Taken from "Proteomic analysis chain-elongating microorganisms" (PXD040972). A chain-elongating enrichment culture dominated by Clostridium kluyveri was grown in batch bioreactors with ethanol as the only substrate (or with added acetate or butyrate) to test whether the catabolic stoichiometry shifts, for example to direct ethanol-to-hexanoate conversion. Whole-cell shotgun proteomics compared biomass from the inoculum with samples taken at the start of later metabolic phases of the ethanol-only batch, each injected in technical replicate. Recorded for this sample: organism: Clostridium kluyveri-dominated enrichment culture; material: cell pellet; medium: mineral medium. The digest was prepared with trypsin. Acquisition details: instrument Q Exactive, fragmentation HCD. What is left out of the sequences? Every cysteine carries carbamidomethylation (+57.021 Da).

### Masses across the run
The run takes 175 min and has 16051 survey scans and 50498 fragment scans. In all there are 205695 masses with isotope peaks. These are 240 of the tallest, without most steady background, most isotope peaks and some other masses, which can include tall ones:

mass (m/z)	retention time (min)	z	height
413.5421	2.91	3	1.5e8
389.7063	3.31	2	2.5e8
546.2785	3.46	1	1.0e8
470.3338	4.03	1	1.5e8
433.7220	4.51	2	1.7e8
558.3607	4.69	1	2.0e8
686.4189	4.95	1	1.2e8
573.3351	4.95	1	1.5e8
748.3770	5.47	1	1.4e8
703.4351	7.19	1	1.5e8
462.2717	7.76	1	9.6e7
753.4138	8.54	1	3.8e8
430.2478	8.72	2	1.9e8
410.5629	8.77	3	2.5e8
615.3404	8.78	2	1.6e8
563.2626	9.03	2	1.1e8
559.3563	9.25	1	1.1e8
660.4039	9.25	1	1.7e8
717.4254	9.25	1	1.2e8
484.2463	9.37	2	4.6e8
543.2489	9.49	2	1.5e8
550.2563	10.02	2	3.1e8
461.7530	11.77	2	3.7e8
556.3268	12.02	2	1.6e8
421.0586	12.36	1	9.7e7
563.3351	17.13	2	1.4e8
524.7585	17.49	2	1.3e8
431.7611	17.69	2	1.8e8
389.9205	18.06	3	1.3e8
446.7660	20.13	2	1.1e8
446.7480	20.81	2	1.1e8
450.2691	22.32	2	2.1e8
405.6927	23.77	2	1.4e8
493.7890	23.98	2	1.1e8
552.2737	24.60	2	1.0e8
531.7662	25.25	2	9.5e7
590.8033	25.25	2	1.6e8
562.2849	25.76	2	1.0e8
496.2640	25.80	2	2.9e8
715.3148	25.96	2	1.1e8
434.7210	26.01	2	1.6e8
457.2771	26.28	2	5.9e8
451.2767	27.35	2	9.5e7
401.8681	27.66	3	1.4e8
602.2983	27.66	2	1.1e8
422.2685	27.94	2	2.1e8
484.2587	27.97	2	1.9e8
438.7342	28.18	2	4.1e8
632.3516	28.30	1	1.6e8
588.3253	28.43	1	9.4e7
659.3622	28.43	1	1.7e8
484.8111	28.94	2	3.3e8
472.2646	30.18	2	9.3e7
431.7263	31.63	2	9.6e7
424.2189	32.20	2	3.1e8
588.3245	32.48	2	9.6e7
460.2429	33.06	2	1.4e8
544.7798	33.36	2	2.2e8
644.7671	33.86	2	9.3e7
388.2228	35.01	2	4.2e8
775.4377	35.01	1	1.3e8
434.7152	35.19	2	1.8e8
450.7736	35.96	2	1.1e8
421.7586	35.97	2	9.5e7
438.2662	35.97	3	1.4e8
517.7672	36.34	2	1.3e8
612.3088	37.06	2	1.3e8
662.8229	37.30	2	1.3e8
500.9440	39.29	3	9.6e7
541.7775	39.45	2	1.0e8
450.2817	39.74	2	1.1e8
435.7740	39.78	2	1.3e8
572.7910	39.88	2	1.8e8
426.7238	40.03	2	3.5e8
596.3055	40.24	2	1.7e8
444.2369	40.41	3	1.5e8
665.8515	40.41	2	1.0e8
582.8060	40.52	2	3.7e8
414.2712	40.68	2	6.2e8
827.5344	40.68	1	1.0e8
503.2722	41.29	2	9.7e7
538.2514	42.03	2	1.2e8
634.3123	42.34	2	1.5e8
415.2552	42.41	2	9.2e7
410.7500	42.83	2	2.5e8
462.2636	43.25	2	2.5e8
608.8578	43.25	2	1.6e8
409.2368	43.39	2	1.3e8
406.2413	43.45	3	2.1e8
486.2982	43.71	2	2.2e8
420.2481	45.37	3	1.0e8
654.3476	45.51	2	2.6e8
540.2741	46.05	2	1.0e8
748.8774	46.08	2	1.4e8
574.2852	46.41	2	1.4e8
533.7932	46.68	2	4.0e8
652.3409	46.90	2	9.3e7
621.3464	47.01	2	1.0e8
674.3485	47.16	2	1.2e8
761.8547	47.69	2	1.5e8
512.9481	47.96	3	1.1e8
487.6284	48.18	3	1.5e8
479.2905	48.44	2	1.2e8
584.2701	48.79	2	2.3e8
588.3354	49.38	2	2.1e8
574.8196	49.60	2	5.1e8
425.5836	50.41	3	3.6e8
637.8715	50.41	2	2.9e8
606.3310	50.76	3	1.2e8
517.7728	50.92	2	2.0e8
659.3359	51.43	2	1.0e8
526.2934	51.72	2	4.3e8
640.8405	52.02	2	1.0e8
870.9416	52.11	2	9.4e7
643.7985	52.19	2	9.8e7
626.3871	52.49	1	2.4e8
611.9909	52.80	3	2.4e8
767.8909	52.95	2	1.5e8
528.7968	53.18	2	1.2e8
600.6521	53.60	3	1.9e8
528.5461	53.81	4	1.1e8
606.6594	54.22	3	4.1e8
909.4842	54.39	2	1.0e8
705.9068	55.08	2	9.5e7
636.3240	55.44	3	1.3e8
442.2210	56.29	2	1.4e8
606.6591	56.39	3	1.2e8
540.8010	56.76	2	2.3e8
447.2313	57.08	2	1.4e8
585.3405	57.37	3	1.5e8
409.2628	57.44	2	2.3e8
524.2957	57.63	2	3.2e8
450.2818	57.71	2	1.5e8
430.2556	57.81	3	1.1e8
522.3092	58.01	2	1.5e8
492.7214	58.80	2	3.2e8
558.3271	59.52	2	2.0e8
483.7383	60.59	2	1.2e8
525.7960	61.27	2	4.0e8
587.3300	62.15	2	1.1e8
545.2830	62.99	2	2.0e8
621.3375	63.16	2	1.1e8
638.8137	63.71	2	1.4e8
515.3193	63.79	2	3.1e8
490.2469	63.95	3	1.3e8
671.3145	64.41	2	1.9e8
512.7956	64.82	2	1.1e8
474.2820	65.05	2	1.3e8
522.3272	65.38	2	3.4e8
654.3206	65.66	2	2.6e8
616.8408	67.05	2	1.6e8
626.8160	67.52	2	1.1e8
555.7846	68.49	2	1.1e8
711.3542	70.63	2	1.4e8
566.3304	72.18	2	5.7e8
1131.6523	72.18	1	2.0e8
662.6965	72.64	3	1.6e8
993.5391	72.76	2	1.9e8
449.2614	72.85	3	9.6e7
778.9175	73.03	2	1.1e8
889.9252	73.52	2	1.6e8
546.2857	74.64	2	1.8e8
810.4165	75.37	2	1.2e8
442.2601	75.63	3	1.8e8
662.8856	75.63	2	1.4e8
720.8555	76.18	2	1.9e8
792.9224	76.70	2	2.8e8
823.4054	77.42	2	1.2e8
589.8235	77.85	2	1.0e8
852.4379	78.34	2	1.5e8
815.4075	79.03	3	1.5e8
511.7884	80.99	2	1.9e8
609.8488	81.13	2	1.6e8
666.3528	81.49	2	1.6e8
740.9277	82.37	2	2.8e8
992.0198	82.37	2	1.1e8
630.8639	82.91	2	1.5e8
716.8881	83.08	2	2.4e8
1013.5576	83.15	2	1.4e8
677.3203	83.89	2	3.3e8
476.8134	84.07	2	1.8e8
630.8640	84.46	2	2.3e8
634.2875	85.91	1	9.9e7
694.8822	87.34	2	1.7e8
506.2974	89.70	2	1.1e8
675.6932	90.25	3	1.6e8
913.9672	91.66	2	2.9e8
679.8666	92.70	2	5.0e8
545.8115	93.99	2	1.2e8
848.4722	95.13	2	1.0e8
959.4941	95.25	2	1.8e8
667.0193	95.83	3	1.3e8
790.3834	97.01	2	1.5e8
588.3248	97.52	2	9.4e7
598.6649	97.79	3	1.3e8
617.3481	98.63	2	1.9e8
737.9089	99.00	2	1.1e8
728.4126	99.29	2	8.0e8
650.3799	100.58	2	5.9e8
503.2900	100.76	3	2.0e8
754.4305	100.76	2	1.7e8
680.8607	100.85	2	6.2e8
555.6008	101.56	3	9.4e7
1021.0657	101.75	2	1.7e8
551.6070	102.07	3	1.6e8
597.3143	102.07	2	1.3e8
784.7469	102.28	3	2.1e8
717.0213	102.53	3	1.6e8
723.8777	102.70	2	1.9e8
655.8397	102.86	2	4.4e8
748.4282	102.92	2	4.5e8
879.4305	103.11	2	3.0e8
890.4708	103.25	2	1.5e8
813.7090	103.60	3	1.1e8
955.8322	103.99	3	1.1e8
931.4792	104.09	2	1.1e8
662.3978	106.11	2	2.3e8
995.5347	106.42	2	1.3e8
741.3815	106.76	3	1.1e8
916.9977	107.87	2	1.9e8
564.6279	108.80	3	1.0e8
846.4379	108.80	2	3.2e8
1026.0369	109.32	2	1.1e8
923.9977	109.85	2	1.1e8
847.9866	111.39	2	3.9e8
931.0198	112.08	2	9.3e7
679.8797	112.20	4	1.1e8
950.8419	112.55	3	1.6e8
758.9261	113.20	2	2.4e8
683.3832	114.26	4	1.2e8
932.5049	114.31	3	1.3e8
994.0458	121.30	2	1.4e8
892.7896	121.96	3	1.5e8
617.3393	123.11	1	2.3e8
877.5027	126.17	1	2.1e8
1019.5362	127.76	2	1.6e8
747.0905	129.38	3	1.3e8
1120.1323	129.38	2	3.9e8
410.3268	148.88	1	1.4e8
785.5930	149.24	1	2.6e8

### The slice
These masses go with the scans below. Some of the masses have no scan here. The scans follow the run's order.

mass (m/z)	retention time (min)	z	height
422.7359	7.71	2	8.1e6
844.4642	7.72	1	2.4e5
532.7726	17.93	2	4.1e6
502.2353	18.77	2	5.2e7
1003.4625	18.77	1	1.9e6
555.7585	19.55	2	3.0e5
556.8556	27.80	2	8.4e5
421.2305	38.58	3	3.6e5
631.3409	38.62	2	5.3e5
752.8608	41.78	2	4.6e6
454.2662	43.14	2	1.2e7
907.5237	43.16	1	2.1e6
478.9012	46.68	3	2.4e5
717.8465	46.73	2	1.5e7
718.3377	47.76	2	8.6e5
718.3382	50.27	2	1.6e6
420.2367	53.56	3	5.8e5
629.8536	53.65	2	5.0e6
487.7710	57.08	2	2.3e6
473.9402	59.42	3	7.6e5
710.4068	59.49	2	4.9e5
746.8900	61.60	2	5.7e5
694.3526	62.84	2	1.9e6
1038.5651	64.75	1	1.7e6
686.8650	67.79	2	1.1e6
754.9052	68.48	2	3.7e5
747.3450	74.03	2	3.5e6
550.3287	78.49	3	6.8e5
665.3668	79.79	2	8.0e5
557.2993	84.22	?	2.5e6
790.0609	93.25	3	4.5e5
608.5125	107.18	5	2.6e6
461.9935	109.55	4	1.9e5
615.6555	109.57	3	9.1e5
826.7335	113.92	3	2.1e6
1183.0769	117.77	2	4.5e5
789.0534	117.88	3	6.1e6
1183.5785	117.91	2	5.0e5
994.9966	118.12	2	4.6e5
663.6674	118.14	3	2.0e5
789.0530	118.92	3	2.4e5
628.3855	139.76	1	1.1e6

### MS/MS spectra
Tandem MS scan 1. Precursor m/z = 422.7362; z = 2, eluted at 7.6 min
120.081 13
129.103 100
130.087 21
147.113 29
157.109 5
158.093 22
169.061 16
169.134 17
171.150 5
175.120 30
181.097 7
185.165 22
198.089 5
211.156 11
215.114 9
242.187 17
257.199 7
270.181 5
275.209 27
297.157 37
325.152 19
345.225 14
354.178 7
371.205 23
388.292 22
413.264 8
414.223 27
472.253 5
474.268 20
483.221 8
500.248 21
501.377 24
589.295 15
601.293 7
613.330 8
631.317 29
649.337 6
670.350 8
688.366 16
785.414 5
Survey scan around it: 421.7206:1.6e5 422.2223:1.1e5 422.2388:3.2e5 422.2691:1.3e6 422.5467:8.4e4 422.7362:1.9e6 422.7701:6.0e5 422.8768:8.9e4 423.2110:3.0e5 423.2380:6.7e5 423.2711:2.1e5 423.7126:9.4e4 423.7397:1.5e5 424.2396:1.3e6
Ion assignments:
* 175.120 = y1
* 345.225 = y3
* 474.268 = y4
* 589.295 = y5
* 688.366 = y6
* 371.205 = b3
* 500.248 = b4
* 613.330 = b5
* 670.350 = b6
* 157.109 = y1-H2O
* 158.093 = y1-NH3
* 215.114 = y2-NH3
* 354.178 = b3-NH3
* 483.221 = b4-NH3
* 472.253 = a4
* 414.223 = precursor-NH3^2+
Shortlist: {"RVDELGR": 0.99}

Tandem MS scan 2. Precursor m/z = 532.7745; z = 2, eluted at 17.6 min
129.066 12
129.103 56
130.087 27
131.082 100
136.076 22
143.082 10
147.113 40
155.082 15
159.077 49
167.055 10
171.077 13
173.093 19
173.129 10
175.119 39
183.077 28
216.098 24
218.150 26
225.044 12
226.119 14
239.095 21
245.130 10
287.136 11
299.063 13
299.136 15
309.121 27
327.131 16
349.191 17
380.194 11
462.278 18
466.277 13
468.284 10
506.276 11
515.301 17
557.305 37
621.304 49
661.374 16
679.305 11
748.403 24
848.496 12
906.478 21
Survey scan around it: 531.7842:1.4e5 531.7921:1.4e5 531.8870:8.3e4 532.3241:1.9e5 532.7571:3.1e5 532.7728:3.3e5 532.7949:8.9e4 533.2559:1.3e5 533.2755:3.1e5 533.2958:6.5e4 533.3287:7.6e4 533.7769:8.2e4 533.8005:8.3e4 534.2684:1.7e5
Ion assignments:
* 147.113 = y1
* 218.150 = y2
* 349.191 = y3
* 462.278 = y4
* 661.374 = y6
* 748.403 = y7
* 906.478 = y9
* 159.077 = b2
* 216.098 = b3
* 129.103 = y1-H2O
* 130.087 = y1-NH3
* 299.136 = b4-H2O
* 131.082 = a2
* 129.066 = internal AG
* 245.130 = internal LM
* 287.136 = internal SAQ
Shortlist: {"SAGTSAQLMAK": 0.99}

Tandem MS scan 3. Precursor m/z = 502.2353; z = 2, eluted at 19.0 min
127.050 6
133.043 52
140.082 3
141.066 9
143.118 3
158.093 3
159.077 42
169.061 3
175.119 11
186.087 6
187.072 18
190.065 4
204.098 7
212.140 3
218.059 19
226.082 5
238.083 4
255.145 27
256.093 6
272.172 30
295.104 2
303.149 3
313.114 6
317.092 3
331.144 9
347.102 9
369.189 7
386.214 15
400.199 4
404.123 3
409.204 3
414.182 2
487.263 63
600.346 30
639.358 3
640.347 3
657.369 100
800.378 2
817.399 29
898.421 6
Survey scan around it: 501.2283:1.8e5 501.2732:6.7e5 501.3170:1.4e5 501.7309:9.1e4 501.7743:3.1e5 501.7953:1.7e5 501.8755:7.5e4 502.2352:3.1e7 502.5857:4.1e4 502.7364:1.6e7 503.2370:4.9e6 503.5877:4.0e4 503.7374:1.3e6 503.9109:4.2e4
Ion assignments:
* 175.119 = y1
* 272.172 = y2
* 386.214 = y3
* 487.263 = y4
* 600.346 = y5
* 657.369 = y6
* 817.399 = y7
* 409.204 = y7^2+
* 187.072 = b2
* 347.102 = b3
* 404.123 = b4
* 158.093 = y1-NH3
* 255.145 = y2-NH3
* 369.189 = y3-NH3
* 639.358 = y6-H2O
* 640.347 = y6-NH3
* 800.378 = y7-NH3
* 400.199 = y7-H2O^2+
* 169.061 = b2-H2O
* 159.077 = a2
* 190.065 = internal CG-CO
* 218.059 = internal CG
* 331.144 = internal CGL
* 133.043 = C(cam) immonium
Shortlist: {"DACGLTNPR": 0.99}

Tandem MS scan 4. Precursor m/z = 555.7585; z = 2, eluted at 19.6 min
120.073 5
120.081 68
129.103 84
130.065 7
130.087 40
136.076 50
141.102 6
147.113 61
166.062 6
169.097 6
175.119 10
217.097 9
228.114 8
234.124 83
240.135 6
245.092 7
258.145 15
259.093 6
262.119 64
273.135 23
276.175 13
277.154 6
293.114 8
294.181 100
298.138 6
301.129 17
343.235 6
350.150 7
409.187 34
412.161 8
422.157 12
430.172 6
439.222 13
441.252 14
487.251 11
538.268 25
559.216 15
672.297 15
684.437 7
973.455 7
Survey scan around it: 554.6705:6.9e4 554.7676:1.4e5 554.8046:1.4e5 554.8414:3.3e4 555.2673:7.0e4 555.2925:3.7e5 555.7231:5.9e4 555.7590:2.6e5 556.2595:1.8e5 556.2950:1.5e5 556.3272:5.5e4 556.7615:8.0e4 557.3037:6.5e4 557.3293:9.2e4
Ion assignments:
* 147.113 = y1
* 439.222 = y3
* 973.455 = y7
* 301.129 = b2
* 430.172 = b3
* 559.216 = b4
* 672.297 = b5
* 129.103 = y1-H2O
* 130.087 = y1-NH3
* 258.145 = y2-H2O
* 412.161 = b3-H2O
* 273.135 = a2
* 422.157 = internal YEE
* 136.076 = Y immonium
Shortlist: {"HYEEIYEK": 0.90}

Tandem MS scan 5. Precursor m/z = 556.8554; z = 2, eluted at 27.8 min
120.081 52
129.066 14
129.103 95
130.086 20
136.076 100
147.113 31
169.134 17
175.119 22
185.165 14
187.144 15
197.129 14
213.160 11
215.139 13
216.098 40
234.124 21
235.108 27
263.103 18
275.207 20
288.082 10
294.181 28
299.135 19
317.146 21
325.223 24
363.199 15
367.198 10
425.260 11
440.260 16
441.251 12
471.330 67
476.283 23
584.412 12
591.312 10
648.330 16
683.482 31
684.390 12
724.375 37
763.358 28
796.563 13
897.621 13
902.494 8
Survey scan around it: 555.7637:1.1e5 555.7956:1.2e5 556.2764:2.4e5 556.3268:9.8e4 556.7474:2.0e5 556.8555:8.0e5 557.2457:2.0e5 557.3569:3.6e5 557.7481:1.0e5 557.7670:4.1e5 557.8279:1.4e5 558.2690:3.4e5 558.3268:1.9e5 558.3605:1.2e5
Ion assignments:
* 147.113 = y1
* 275.207 = y2
* 471.330 = y4
* 584.412 = y5
* 683.482 = y6
* 796.563 = y7
* 897.621 = y8
* 216.098 = b2
* 317.146 = b3
* 129.103 = y1-H2O
* 130.086 = y1-NH3
* 299.135 = b3-H2O
* 325.223 = internal PVK
Shortlist: {"TNTIVIPVKK": 0.99}

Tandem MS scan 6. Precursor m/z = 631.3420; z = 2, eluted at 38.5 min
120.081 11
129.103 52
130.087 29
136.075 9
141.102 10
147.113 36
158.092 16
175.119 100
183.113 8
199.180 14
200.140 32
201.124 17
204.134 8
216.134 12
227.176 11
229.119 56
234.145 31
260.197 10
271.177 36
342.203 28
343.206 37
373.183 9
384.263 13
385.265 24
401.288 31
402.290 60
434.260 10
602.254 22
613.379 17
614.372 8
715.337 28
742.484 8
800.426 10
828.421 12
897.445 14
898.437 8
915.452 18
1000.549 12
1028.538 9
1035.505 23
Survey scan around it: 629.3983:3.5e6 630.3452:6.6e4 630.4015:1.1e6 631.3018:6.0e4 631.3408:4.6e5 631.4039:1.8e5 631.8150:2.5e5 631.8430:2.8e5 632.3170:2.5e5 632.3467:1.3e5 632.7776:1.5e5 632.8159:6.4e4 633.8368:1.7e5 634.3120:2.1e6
Ion assignments:
* 147.113 = y1
* 234.145 = y2
* 434.260 = y4
* 373.183 = b3
* 602.254 = b5
* 715.337 = b6
* 828.421 = b7
* 915.452 = b8
* 1028.538 = b9
* 129.103 = y1-H2O
* 130.087 = y1-NH3
* 216.134 = y2-H2O
* 897.445 = b8-H2O
* 800.426 = a7
* 1000.549 = a9
* 342.203 = internal DLI
Shortlist: {"RTDNDLISLSK": 0.99}

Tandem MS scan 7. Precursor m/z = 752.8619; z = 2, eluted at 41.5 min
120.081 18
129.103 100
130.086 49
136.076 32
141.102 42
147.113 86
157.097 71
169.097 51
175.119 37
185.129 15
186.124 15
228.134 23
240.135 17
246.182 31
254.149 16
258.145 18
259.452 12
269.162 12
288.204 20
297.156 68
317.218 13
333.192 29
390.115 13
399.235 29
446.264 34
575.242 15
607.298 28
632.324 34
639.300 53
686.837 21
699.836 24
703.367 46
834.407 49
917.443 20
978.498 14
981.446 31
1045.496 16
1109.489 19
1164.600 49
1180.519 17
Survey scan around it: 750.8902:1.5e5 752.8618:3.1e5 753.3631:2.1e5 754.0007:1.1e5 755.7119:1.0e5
Ion assignments:
* 147.113 = y1
* 246.182 = y2
* 317.218 = y3
* 446.264 = y4
* 632.324 = y6
* 703.367 = y7
* 834.407 = y8
* 981.446 = y9
* 1109.489 = y10
* 1180.519 = y11
* 639.300 = y12^2+
* 157.097 = b2
* 228.134 = b3
* 130.086 = y1-NH3
* 917.443 = y9-CH4SO
* 1045.496 = y10-CH4SO
* 607.298 = y12-CH4SO^2+
* 129.103 = a2
* 141.102 = internal AP-CO
* 169.097 = internal AP
* 240.135 = internal APA
* 297.156 = internal PAQ
Shortlist: {"VGAPAQM[+15.9949]MAADEAVK": 0.98}

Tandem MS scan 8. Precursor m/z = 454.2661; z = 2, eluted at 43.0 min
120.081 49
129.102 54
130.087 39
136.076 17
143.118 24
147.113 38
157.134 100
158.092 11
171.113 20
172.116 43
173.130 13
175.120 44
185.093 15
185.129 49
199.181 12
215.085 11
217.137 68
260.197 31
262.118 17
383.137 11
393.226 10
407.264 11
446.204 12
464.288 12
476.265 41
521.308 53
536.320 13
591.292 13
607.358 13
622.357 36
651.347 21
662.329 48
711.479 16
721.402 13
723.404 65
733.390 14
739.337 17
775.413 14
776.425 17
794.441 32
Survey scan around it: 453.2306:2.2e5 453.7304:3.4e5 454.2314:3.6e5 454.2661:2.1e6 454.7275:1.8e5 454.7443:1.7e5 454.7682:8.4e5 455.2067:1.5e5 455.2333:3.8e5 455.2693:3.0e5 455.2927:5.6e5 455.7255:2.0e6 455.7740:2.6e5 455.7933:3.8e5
Ion assignments:
* 147.113 = y1
* 260.197 = y2
* 407.264 = y3
* 464.288 = y4
* 521.308 = y5
* 622.357 = y6
* 723.404 = y7
* 794.441 = y8
* 185.129 = b2
* 129.102 = y1-H2O
* 130.087 = y1-NH3
* 776.425 = y8-H2O
* 157.134 = a2
* 262.118 = internal GGF
* 120.081 = F immonium
Shortlist: {"LATTGGFLK": 0.99}

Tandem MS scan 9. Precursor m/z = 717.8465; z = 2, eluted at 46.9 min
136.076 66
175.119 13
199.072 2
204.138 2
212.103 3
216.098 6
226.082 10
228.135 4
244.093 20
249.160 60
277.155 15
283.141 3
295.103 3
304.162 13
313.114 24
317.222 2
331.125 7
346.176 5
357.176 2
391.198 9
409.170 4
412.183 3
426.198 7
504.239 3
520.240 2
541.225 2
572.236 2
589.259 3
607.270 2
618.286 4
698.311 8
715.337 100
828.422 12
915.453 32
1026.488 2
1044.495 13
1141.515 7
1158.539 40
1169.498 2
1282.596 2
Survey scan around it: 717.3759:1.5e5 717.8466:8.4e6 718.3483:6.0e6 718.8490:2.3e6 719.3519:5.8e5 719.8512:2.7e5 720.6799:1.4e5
Ion assignments:
* 175.119 = y1
* 304.162 = y2
* 504.239 = y4
* 618.286 = y5
* 715.337 = y6
* 828.422 = y7
* 915.453 = y8
* 1044.495 = y9
* 1158.539 = y10
* 277.155 = b2
* 391.198 = b3
* 520.240 = b4
* 607.270 = b5
* 698.311 = y6-NH3
* 1026.488 = y9-H2O
* 1141.515 = y10-NH3
* 589.259 = b5-H2O
* 249.160 = a2
* 212.103 = internal PN
* 216.098 = internal NE-CO
* 226.082 = internal NE-H2O
* 228.135 = internal IN
* 244.093 = internal NE
* 283.141 = internal PNA
* 313.114 = internal NES-H2O
* 331.125 = internal NES
* 357.176 = internal INE
* 412.183 = internal PNAE
* 541.225 = internal PNAEE
* 136.076 = Y immonium
Shortlist: {"YINESIPNAEER": 0.99}

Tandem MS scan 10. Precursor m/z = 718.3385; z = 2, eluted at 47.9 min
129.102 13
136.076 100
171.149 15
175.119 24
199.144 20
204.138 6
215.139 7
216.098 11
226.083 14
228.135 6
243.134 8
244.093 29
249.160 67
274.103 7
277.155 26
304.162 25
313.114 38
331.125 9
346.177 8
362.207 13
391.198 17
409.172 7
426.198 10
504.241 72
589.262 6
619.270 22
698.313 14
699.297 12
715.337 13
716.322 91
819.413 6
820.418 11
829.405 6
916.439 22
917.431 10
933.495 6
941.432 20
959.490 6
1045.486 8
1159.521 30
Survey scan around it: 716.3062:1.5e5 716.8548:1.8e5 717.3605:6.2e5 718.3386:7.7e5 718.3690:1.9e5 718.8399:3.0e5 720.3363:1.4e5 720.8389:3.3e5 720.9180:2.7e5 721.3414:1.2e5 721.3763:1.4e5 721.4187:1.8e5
Relative to scan 9, this peptide measures about 0.98 Da heavier. The peaks in common include scan 9's b2, b3, y1, y2 and y4. Shifted by that mass: that scan's y5 to 619.270, y6 to 716.322, y7 to 829.405, y8 to 916.439, y9 to 1045.486.
Ion assignments:
* 175.119 = y1
* 304.162 = y2
* 504.241 = y4
* 619.270 = y5
* 716.322 = y6
* 829.405 = y7
* 916.439 = y8
* 1045.486 = y9
* 1159.521 = y10
* 277.155 = b2
* 391.198 = b3
* 698.313 = y6-H2O
* 699.297 = y6-NH3
* 589.262 = b5-H2O
* 249.160 = a2
* 216.098 = internal NE-CO
* 226.083 = internal NE-H2O
* 228.135 = internal IN
* 244.093 = internal NE
* 313.114 = internal NES-H2O
* 331.125 = internal NES
* 136.076 = Y immonium
Shortlist: {"YINESIPN[+0.9840]AEER": 0.99}

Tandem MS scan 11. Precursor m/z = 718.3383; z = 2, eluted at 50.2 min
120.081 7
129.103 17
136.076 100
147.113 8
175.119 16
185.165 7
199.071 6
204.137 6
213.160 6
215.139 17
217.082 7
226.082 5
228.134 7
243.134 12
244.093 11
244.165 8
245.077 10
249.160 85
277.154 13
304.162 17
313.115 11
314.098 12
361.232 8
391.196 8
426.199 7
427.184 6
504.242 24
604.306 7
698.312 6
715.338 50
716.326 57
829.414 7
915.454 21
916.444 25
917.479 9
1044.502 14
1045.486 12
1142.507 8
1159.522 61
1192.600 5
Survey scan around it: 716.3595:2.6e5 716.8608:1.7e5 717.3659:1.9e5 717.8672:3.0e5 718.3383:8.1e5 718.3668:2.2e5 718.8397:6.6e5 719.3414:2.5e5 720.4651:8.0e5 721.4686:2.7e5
Same precursor as scan 10, but 2 min later. Recurring here: scan 10's y1, y2, y4, y6, y7, y8, y9 and y10.
Ion assignments:
* 175.119 = y1
* 304.162 = y2
* 504.242 = y4
* 716.326 = y6
* 829.414 = y7
* 916.444 = y8
* 1045.486 = y9
* 1159.522 = y10
* 277.154 = b2
* 391.196 = b3
* 698.312 = y6-H2O
* 1142.507 = y10-NH3
* 249.160 = a2
* 199.071 = internal ES-H2O
* 217.082 = internal ES
* 226.082 = internal NE-H2O
* 228.134 = internal IN
* 244.093 = internal NE
* 136.076 = Y immonium
Shortlist: {"YINESIPN[+0.9840]AEER": 0.90}

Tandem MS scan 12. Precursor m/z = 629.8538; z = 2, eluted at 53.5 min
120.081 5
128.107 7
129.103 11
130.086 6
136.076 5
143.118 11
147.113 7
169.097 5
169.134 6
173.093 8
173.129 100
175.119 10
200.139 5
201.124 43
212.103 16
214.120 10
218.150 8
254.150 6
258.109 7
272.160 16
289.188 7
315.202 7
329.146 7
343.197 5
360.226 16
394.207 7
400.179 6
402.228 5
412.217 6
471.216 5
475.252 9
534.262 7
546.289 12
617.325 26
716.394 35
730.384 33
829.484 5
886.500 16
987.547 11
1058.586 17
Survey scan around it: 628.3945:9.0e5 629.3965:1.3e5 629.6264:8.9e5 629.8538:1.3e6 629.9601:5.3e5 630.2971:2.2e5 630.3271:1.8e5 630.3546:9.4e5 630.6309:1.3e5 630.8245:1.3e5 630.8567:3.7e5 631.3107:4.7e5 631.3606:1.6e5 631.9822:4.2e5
Ion assignments:
* 147.113 = y1
* 218.150 = y2
* 289.188 = y3
* 360.226 = y4
* 475.252 = y5
* 546.289 = y6
* 617.325 = y7
* 716.394 = y8
* 829.484 = y9
* 886.500 = y10
* 987.547 = y11
* 1058.586 = y12
* 201.124 = b2
* 272.160 = b3
* 129.103 = y1-H2O
* 130.086 = y1-NH3
* 200.139 = y2-H2O
* 343.197 = y4-NH3
* 254.150 = b3-H2O
* 412.217 = b5-H2O
* 173.129 = a2
* 173.093 = internal AT
* 214.120 = internal AAA
* 258.109 = internal AAD
* 329.146 = internal AADA
Shortlist: {"SIATGIVAADAAAK": 0.99}

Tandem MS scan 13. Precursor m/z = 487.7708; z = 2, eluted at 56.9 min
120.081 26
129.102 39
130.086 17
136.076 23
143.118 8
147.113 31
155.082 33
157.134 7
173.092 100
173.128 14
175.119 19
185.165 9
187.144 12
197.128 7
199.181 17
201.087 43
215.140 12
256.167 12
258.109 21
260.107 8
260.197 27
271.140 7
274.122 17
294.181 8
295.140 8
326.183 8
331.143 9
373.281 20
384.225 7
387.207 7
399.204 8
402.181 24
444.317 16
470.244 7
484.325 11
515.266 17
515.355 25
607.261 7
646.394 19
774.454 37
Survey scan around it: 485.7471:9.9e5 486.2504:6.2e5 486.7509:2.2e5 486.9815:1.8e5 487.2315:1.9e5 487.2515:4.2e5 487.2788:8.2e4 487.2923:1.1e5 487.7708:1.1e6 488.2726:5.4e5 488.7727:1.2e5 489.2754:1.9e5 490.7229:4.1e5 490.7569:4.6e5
Ion assignments:
* 147.113 = y1
* 260.197 = y2
* 373.281 = y3
* 444.317 = y4
* 515.355 = y5
* 646.394 = y6
* 774.454 = y8
* 201.087 = b2
* 258.109 = b3
* 129.102 = y1-H2O
* 130.086 = y1-NH3
* 173.092 = a2
* 256.167 = internal AAL
* 260.107 = internal GAM
* 274.122 = internal AMA
* 331.143 = internal GAMA
* 387.207 = internal MAAL
Shortlist: {"AEGAMAALLK": 0.99}

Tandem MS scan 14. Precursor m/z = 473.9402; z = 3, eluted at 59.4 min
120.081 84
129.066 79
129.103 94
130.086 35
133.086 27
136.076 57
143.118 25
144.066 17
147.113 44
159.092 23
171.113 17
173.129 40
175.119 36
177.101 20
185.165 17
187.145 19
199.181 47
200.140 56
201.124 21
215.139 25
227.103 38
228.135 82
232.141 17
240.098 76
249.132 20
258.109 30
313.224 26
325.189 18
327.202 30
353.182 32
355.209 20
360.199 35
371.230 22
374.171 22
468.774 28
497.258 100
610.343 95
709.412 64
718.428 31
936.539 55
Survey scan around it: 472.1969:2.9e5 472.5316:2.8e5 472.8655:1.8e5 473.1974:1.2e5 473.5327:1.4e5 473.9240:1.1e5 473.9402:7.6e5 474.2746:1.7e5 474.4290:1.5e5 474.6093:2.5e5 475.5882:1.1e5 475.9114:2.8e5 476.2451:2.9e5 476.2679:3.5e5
Ion assignments:
* 175.119 = y1
* 232.141 = y2
* 360.199 = y3
* 497.258 = y4
* 249.132 = y4^2+
* 610.343 = y5
* 709.412 = y6
* 355.209 = y6^2+
* 936.539 = y9
* 468.774 = y9^2+
* 258.109 = b2
* 240.098 = b2-H2O
* 353.182 = b3-H2O
* 228.135 = internal IGG
* 327.202 = internal GGIV
Shortlist: {"EQLIGGIVIHQGR": 0.99}

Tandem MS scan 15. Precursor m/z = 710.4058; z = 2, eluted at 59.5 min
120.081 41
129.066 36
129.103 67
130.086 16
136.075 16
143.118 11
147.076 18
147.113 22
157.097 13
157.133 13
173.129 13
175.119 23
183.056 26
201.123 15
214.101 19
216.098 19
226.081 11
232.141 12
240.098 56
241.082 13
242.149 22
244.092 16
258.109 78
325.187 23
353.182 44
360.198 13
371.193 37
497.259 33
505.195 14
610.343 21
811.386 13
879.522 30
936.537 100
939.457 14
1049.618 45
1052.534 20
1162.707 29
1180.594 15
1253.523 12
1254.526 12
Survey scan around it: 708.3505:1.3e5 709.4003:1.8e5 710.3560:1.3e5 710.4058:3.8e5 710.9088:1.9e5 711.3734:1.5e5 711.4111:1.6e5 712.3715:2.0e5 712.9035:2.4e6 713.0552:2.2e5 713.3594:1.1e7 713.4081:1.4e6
The same neutral mass as scan 14, in a different charge state and at about the same time. The peaks in common include scan 14's b2, y1, y2, y3, y4, y5 and y9.
Ion assignments:
* 175.119 = y1
* 232.141 = y2
* 360.198 = y3
* 497.259 = y4
* 610.343 = y5
* 879.522 = y8
* 936.537 = y9
* 1049.618 = y10
* 1162.707 = y11
* 258.109 = b2
* 371.193 = b3
* 240.098 = b2-H2O
* 241.082 = b2-NH3
* 353.182 = b3-H2O
* 242.149 = internal QL
Shortlist: {"EQLIGGIVIHQGR": 0.99}

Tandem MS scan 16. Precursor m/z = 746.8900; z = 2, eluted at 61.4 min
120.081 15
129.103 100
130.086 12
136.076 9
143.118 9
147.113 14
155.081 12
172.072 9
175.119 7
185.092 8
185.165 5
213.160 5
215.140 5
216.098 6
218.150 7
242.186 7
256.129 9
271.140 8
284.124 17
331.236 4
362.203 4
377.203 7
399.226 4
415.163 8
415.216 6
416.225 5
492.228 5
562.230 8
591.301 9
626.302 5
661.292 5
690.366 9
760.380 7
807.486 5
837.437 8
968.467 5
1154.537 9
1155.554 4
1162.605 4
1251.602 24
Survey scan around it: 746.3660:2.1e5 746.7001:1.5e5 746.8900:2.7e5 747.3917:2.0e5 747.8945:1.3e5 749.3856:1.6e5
Ion assignments:
* 147.113 = y1
* 377.203 = y3
* 492.228 = y4
* 591.301 = y5
* 690.366 = y6
* 837.437 = y7
* 968.467 = y8
* 1154.537 = y10
* 1251.602 = y11
* 626.302 = y11^2+
* 242.186 = b2
* 129.103 = y1-H2O
* 130.086 = y1-NH3
* 284.124 = internal PGE
* 415.163 = internal PGEM
* 415.216 = internal VVDT
* 562.230 = internal PGEMF
* 120.081 = F immonium
Shortlist: {"LKPGEMFVVDTEK": 0.99}

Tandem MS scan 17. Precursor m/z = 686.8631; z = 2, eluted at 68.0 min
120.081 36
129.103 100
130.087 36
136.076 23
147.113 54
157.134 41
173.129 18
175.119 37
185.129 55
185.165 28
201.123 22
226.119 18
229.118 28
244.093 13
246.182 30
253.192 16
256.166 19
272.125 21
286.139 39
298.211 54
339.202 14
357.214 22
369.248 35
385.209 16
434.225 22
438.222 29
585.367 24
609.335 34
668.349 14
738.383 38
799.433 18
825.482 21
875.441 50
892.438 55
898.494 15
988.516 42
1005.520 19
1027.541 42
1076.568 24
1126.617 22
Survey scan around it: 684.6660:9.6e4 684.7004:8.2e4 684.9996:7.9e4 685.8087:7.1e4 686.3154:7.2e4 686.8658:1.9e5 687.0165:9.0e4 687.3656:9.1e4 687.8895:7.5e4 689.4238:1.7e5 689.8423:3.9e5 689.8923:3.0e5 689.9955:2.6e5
Ion assignments:
* 175.119 = y1
* 609.335 = y5
* 738.383 = y6
* 875.441 = y7
* 438.222 = y7^2+
* 988.516 = y8
* 229.118 = b2
* 286.139 = b3
* 385.209 = b4
* 201.123 = a2
* 357.214 = a4
* 272.125 = internal DGV
* 120.081 = F immonium
Shortlist: {"IDGVLHEFSTVR": 0.99}

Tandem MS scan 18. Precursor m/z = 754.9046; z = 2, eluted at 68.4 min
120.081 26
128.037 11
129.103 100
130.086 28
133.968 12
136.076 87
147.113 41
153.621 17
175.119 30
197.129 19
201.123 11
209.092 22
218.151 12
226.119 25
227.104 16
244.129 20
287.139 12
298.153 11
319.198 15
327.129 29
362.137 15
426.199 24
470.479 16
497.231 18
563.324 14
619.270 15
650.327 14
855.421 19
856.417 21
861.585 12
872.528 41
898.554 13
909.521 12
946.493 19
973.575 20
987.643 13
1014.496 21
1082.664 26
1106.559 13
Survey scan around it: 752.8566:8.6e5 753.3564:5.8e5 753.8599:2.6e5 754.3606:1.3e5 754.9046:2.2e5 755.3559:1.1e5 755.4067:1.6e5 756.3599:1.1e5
Ion assignments:
* 147.113 = y1
* 218.151 = y2
* 319.198 = y3
* 563.324 = y5
* 872.528 = y8
* 973.575 = y9
* 244.129 = b2
* 946.493 = b8
* 129.103 = y1-H2O
* 130.086 = y1-NH3
* 201.123 = y2-NH3
* 226.119 = b2-H2O
* 227.104 = b2-NH3
* 619.270 = b5-H2O
* 197.129 = internal PV
* 136.076 = Y immonium
Shortlist: {"KDYETPVIMLTAK": 0.99}

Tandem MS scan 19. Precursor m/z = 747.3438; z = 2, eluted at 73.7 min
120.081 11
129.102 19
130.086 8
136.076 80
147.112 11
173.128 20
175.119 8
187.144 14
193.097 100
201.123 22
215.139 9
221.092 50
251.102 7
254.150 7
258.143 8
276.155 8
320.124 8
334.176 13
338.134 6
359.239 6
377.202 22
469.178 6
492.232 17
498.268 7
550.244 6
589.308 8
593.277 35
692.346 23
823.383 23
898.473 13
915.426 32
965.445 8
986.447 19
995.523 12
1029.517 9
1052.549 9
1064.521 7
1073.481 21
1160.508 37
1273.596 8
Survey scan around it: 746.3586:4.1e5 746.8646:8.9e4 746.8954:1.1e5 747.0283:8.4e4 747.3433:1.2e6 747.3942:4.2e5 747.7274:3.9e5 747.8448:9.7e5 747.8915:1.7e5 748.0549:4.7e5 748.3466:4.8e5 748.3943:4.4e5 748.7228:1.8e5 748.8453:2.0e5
Ion assignments:
* 147.112 = y1
* 276.155 = y2
* 377.202 = y3
* 492.232 = y4
* 593.277 = y5
* 692.346 = y6
* 1073.481 = y9
* 1160.508 = y10
* 1273.596 = y11
* 221.092 = b2
* 334.176 = b3
* 129.102 = y1-H2O
* 130.086 = y1-NH3
* 258.143 = y2-H2O
* 193.097 = a2
* 173.128 = internal LS-CO
* 201.123 = internal LS
* 469.178 = internal SAYM[+15.9949]
* 136.076 = Y immonium
Shortlist: {"GYLSAYM[+15.9949]VTDTEK": 0.99}

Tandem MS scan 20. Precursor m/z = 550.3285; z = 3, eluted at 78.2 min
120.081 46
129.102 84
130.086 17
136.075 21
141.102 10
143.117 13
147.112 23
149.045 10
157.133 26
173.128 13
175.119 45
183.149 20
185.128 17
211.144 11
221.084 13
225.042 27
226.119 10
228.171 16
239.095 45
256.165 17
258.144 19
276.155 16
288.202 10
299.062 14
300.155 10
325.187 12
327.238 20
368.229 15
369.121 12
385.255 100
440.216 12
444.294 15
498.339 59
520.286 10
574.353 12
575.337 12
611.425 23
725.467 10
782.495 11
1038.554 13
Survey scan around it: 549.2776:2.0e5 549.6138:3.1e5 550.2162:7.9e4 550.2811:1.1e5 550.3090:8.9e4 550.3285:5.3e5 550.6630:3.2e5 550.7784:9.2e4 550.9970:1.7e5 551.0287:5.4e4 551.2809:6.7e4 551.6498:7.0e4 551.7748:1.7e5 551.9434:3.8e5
Ion assignments:
* 175.119 = y1
* 288.202 = y2
* 385.255 = y3
* 498.339 = y4
* 611.425 = y5
* 725.467 = y6
* 228.171 = b2
* 327.238 = b3
* 1038.554 = b11
* 368.229 = y3-NH3
* 211.144 = b2-NH3
* 226.119 = internal PAG
* 325.187 = internal VPAG
* 440.216 = internal PAGVD
Shortlist: {"VKVPAGVDTGNIIPIR": 0.99}

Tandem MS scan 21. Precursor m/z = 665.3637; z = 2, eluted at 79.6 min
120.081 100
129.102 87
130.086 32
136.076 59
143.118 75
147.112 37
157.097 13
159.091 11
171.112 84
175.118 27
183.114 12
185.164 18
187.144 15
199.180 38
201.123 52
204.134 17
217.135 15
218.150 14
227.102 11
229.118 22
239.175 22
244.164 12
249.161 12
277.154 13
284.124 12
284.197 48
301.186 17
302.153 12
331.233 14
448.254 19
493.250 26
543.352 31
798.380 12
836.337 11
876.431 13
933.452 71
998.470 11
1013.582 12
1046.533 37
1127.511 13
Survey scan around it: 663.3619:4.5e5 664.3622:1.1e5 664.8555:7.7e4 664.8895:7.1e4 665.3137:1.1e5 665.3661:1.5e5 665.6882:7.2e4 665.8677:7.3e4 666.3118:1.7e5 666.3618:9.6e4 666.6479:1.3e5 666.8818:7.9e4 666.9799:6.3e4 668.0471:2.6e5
Ion assignments:
* 147.112 = y1
* 218.150 = y2
* 331.233 = y3
* 876.431 = y8
* 933.452 = y9
* 1046.533 = y10
* 171.112 = b2
* 284.197 = b3
* 129.102 = y1-H2O
* 130.086 = y1-NH3
* 201.123 = y2-NH3
* 143.118 = a2
* 229.118 = internal EV
Shortlist: {"AVLLGSEVDDLAK": 0.99}

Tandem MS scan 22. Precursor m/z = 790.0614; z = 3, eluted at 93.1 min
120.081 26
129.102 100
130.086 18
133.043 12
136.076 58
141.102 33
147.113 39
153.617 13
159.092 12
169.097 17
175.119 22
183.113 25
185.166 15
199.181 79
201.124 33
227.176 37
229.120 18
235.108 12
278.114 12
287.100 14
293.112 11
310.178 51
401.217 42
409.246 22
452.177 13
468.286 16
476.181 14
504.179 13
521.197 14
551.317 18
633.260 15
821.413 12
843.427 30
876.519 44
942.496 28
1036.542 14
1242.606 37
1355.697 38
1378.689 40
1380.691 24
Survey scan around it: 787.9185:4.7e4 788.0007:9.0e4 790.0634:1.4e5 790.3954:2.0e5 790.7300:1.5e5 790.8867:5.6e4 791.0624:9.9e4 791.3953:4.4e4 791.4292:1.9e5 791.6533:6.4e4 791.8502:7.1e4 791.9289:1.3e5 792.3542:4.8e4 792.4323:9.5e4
Ion assignments:
* 147.113 = y1
* 310.178 = y2
* 409.246 = y3
* 876.519 = y8
* 1036.542 = y9
* 1378.689 = y12
* 229.120 = b2
* 129.102 = y1-H2O
* 130.086 = y1-NH3
* 201.124 = a2
* 287.100 = internal DGN
* 468.286 = internal PGSIL
* 133.043 = C(cam) immonium
* 136.076 = Y immonium
Shortlist: {"IDDGNYAIKPMNCPGSILVYK": 0.90}

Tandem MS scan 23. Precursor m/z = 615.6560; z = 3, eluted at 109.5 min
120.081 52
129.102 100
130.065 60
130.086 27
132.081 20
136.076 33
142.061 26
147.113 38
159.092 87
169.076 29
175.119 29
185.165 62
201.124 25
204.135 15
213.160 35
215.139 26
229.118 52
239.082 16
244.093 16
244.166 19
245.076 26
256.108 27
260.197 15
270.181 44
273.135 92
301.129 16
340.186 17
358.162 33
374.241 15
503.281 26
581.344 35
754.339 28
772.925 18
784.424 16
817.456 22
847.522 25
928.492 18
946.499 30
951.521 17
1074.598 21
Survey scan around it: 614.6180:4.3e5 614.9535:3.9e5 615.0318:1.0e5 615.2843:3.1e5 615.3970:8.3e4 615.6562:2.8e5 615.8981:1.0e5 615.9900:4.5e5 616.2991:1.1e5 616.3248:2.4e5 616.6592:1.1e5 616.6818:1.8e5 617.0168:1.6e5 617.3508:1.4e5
Ion assignments:
* 147.113 = y1
* 260.197 = y2
* 374.241 = y3
* 503.281 = y4
* 817.456 = y6
* 946.499 = y7
* 1074.598 = y8
* 772.925 = y12^2+
* 301.129 = b2
* 129.102 = y1-H2O
* 130.086 = y1-NH3
* 928.492 = y7-H2O
* 754.339 = b6-NH3
* 273.135 = a2
* 358.162 = internal LDE
* 159.092 = W immonium
Shortlist: {"NWLDEIKEWKENLK": 0.99}

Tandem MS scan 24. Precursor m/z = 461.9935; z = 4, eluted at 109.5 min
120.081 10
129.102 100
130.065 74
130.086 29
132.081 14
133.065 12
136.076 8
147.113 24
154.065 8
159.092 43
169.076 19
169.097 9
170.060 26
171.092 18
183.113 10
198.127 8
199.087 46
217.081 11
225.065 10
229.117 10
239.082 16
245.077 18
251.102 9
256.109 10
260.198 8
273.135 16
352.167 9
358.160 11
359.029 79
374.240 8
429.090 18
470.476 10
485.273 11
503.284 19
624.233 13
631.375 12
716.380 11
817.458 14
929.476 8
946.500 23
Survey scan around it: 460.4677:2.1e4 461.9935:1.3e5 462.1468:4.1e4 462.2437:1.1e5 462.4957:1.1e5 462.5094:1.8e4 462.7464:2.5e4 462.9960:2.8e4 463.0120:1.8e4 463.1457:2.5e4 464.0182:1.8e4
The same neutral mass as scan 23, in a different charge state and at about the same time. Shared peaks include that scan's y1, y2, y3, y4, y6 and y7.
Ion assignments:
* 147.113 = y1
* 260.198 = y2
* 374.240 = y3
* 503.284 = y4
* 631.375 = y5
* 817.458 = y6
* 946.500 = y7
* 716.380 = y11^2+
* 129.102 = y1-H2O
* 130.086 = y1-NH3
* 485.273 = y4-H2O
* 929.476 = y7-NH3
* 273.135 = a2
* 358.160 = internal LDE
* 159.092 = W immonium
Shortlist: {"NWLDEIKEWKENLK": 0.99}

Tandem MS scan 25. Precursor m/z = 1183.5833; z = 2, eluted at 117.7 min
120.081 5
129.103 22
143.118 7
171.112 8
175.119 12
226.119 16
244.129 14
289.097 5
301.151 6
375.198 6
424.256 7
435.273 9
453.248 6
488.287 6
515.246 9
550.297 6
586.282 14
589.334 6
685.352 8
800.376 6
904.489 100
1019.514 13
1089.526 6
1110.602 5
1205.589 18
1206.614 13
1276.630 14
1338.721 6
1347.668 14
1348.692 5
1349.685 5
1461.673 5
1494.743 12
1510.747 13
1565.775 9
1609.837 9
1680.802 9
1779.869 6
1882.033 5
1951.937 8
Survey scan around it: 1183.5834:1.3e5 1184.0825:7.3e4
Ion assignments:
* 175.119 = y1
* 375.198 = y3
* 488.287 = y4
* 589.334 = y5
* 904.489 = y8
* 1019.514 = y9
* 1205.589 = y10
* 1276.630 = y11
* 1347.668 = y12
* 1494.743 = y13
* 1565.775 = y14
* 1680.802 = y15
* 1779.869 = y16
* 1951.937 = y18
* 171.112 = b2
* 586.282 = b6
* 685.352 = b7
* 800.376 = b8
* 1089.526 = b11
* 1461.673 = b14
* 453.248 = b5-H2O
* 143.118 = a2
* 244.129 = internal DK
* 301.151 = internal DKG
* 120.081 = F immonium
Shortlist: {"AVDKGDVDAFAAWDPFATLAER with an M+1 precursor": 0.99}

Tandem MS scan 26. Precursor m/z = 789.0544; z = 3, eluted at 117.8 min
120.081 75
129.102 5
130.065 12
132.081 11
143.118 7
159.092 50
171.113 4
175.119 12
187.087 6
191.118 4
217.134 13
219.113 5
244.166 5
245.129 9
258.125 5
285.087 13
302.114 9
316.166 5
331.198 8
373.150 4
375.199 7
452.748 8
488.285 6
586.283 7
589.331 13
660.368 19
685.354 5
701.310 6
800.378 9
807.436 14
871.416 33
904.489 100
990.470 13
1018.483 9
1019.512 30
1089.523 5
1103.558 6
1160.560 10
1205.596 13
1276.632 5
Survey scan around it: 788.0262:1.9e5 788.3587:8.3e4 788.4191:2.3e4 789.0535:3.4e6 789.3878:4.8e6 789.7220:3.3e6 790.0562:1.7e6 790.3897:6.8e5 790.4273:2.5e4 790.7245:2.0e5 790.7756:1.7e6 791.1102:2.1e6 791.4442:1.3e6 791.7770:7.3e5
Ion assignments:
* 175.119 = y1
* 375.199 = y3
* 488.285 = y4
* 589.331 = y5
* 660.368 = y6
* 807.436 = y7
* 904.489 = y8
* 452.748 = y8^2+
* 1019.512 = y9
* 1205.596 = y10
* 1276.632 = y11
* 171.113 = b2
* 586.283 = b6
* 685.354 = b7
* 800.378 = b8
* 871.416 = b9
* 1018.483 = b10
* 1089.523 = b11
* 1160.560 = b12
* 143.118 = a2
* 191.118 = internal AF-CO
* 217.134 = internal PF-CO
* 219.113 = internal AF
* 245.129 = internal PF
* 258.125 = internal AW
* 302.114 = internal WD
* 316.166 = internal PFA
* 373.150 = internal AWD
* 120.081 = F immonium
* 159.092 = W immonium
Shortlist: {"AVDKGDVDAFAAWDPFATLAER": 0.99}

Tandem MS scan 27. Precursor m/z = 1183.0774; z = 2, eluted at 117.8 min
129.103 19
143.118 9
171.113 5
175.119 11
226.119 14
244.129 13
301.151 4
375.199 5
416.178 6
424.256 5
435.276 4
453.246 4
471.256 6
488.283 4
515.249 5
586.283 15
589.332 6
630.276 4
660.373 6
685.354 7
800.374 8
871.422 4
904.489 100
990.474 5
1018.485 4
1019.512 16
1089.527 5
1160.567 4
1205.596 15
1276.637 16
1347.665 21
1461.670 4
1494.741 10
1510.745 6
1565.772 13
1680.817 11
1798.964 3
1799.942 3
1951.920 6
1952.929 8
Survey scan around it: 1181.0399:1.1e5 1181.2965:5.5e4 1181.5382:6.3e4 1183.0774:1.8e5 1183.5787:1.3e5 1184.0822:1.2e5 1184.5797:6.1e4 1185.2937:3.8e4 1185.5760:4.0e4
Same neutral mass as scan 26, in a different charge state and at about the same time. Shared peaks include scan 26's y3, y4, y5, y6, y8, y9, y10 and y11.
Ion assignments:
* 175.119 = y1
* 375.199 = y3
* 488.283 = y4
* 589.332 = y5
* 660.373 = y6
* 904.489 = y8
* 1019.512 = y9
* 1205.596 = y10
* 1276.637 = y11
* 1347.665 = y12
* 1494.741 = y13
* 1565.772 = y14
* 1680.817 = y15
* 1951.920 = y18
* 171.113 = b2
* 471.256 = b5
* 586.283 = b6
* 685.354 = b7
* 800.374 = b8
* 871.422 = b9
* 1018.485 = b10
* 1089.527 = b11
* 1160.567 = b12
* 1461.670 = b14
* 453.246 = b5-H2O
* 143.118 = a2
* 244.129 = internal DK
* 301.151 = internal DKG
* 416.178 = internal DKGD
* 1952.929 = y18 isotope
Shortlist: {"AVDKGDVDAFAAWDPFATLAER": 0.99}

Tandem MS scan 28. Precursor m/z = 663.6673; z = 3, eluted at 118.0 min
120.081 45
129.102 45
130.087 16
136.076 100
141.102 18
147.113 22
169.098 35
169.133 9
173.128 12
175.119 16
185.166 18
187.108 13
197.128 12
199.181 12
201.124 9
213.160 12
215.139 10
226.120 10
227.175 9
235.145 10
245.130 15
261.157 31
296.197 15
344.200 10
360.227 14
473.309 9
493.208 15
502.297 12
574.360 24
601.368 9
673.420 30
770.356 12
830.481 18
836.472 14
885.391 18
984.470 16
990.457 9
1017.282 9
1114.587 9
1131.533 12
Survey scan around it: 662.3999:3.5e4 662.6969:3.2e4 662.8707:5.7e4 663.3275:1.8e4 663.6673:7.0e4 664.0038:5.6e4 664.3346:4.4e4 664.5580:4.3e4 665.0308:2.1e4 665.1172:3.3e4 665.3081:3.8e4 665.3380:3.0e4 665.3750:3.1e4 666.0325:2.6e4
Ion assignments:
* 147.113 = y1
* 261.157 = y2
* 360.227 = y3
* 473.309 = y4
* 574.360 = y5
* 673.420 = y6
* 836.472 = y7
* 1114.587 = y9
* 213.160 = b2
* 990.457 = b9
* 129.102 = y1-H2O
* 130.087 = y1-NH3
* 185.166 = a2
* 173.128 = internal LS-CO
* 197.128 = internal TL-H2O
* 201.124 = internal LS
* 215.139 = internal TL
* 136.076 = Y immonium
Shortlist: {"VLSSEEMVDYYVTLVNK": 0.99}

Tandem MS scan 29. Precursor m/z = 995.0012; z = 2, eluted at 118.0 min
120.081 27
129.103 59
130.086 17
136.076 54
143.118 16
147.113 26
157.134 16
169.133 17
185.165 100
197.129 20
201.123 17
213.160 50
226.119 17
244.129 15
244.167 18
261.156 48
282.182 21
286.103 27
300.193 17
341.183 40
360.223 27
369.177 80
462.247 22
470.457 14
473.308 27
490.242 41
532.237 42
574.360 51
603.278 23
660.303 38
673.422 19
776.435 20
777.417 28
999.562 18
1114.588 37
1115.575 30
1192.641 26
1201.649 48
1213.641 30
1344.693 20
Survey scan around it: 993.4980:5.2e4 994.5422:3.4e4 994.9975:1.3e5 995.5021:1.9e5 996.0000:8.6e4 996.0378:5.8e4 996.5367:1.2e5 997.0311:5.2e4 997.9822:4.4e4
The same neutral mass as scan 28, in a different charge state and at about the same time. Shared peaks include that scan's b2, y1, y2, y3, y4, y5, y6 and y9.
Ion assignments:
* 147.113 = y1
* 261.156 = y2
* 360.223 = y3
* 473.308 = y4
* 574.360 = y5
* 673.422 = y6
* 999.562 = y8
* 1114.588 = y9
* 1213.641 = y10
* 1344.693 = y11
* 213.160 = b2
* 300.193 = b3
* 129.103 = y1-H2O
* 130.086 = y1-NH3
* 244.129 = y2-NH3
* 282.182 = b3-H2O
* 185.165 = a2
* 201.123 = internal LS
* 136.076 = Y immonium
Shortlist: {"VLSSEEMVDYYVTLVNK": 0.99}

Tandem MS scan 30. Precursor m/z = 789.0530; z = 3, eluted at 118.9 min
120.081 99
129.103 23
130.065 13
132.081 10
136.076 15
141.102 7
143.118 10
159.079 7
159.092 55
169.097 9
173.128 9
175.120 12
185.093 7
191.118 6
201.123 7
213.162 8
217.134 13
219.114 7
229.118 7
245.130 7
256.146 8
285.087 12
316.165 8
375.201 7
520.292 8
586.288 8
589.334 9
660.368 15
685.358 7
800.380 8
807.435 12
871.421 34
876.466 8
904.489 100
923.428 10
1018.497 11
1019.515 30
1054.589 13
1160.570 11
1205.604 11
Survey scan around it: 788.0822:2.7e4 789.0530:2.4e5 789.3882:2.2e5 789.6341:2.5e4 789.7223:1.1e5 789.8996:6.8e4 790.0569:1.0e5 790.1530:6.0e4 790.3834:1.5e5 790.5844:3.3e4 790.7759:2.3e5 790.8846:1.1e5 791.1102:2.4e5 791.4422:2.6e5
The same neutral mass as scan 27, at another charge. The peaks in common include that scan's b12, y1, y3, y5, y6, y8, y9 and y10.
Ion assignments:
* 175.120 = y1
* 375.201 = y3
* 589.334 = y5
* 660.368 = y6
* 807.435 = y7
* 904.489 = y8
* 1019.515 = y9
* 1205.604 = y10
* 586.288 = b6
* 685.358 = b7
* 800.380 = b8
* 871.421 = b9
* 1018.497 = b10
* 1160.570 = b12
* 143.118 = a2
* 191.118 = internal AF-CO
* 217.134 = internal PF-CO
* 219.114 = internal AF
* 245.130 = internal PF
* 316.165 = internal PFA
* 120.081 = F immonium
* 159.092 = W immonium
Shortlist: {"AVDKGDVDAFAAWDPFATLAER": 0.99}

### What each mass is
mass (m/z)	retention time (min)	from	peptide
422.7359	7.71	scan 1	RVDELGR
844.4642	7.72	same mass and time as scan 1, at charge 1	RVDELGR
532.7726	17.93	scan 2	SAGTSAQLMAK
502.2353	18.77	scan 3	DACGLTNPR
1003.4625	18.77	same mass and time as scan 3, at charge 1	DACGLTNPR
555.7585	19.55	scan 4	HYEEIYEK
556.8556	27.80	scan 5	TNTIVIPVKK
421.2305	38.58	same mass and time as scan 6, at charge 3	RTDNDLISLSK
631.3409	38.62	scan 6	RTDNDLISLSK
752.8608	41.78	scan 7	VGAPAQM[+15.9949]MAADEAVK
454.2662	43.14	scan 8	LATTGGFLK
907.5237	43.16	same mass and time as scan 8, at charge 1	LATTGGFLK
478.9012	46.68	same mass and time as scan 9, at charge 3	YINESIPNAEER
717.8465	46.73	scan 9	YINESIPNAEER
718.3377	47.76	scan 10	YINESIPN[+0.9840]AEER
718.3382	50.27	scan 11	YINESIPN[+0.9840]AEER
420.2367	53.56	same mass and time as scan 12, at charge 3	SIATGIVAADAAAK
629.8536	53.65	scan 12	SIATGIVAADAAAK
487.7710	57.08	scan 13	AEGAMAALLK
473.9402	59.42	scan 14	EQLIGGIVIHQGR
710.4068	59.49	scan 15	EQLIGGIVIHQGR
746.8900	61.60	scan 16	LKPGEMFVVDTEK
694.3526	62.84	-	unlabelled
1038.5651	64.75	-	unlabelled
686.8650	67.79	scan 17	IDGVLHEFSTVR
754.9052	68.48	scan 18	KDYETPVIMLTAK
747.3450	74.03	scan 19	GYLSAYM[+15.9949]VTDTEK
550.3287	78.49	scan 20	VKVPAGVDTGNIIPIR
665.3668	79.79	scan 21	AVLLGSEVDDLAK
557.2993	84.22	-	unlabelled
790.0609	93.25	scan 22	IDDGNYAIKPMNCPGSILVYK
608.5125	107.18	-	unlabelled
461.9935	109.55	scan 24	NWLDEIKEWKENLK
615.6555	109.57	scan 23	NWLDEIKEWKENLK
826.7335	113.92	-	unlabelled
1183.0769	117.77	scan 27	AVDKGDVDAFAAWDPFATLAER
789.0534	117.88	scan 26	AVDKGDVDAFAAWDPFATLAER
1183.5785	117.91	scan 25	AVDKGDVDAFAAWDPFATLAER with an M+1 precursor
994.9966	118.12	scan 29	VLSSEEMVDYYVTLVNK
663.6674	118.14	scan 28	VLSSEEMVDYYVTLVNK
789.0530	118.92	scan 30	AVDKGDVDAFAAWDPFATLAER
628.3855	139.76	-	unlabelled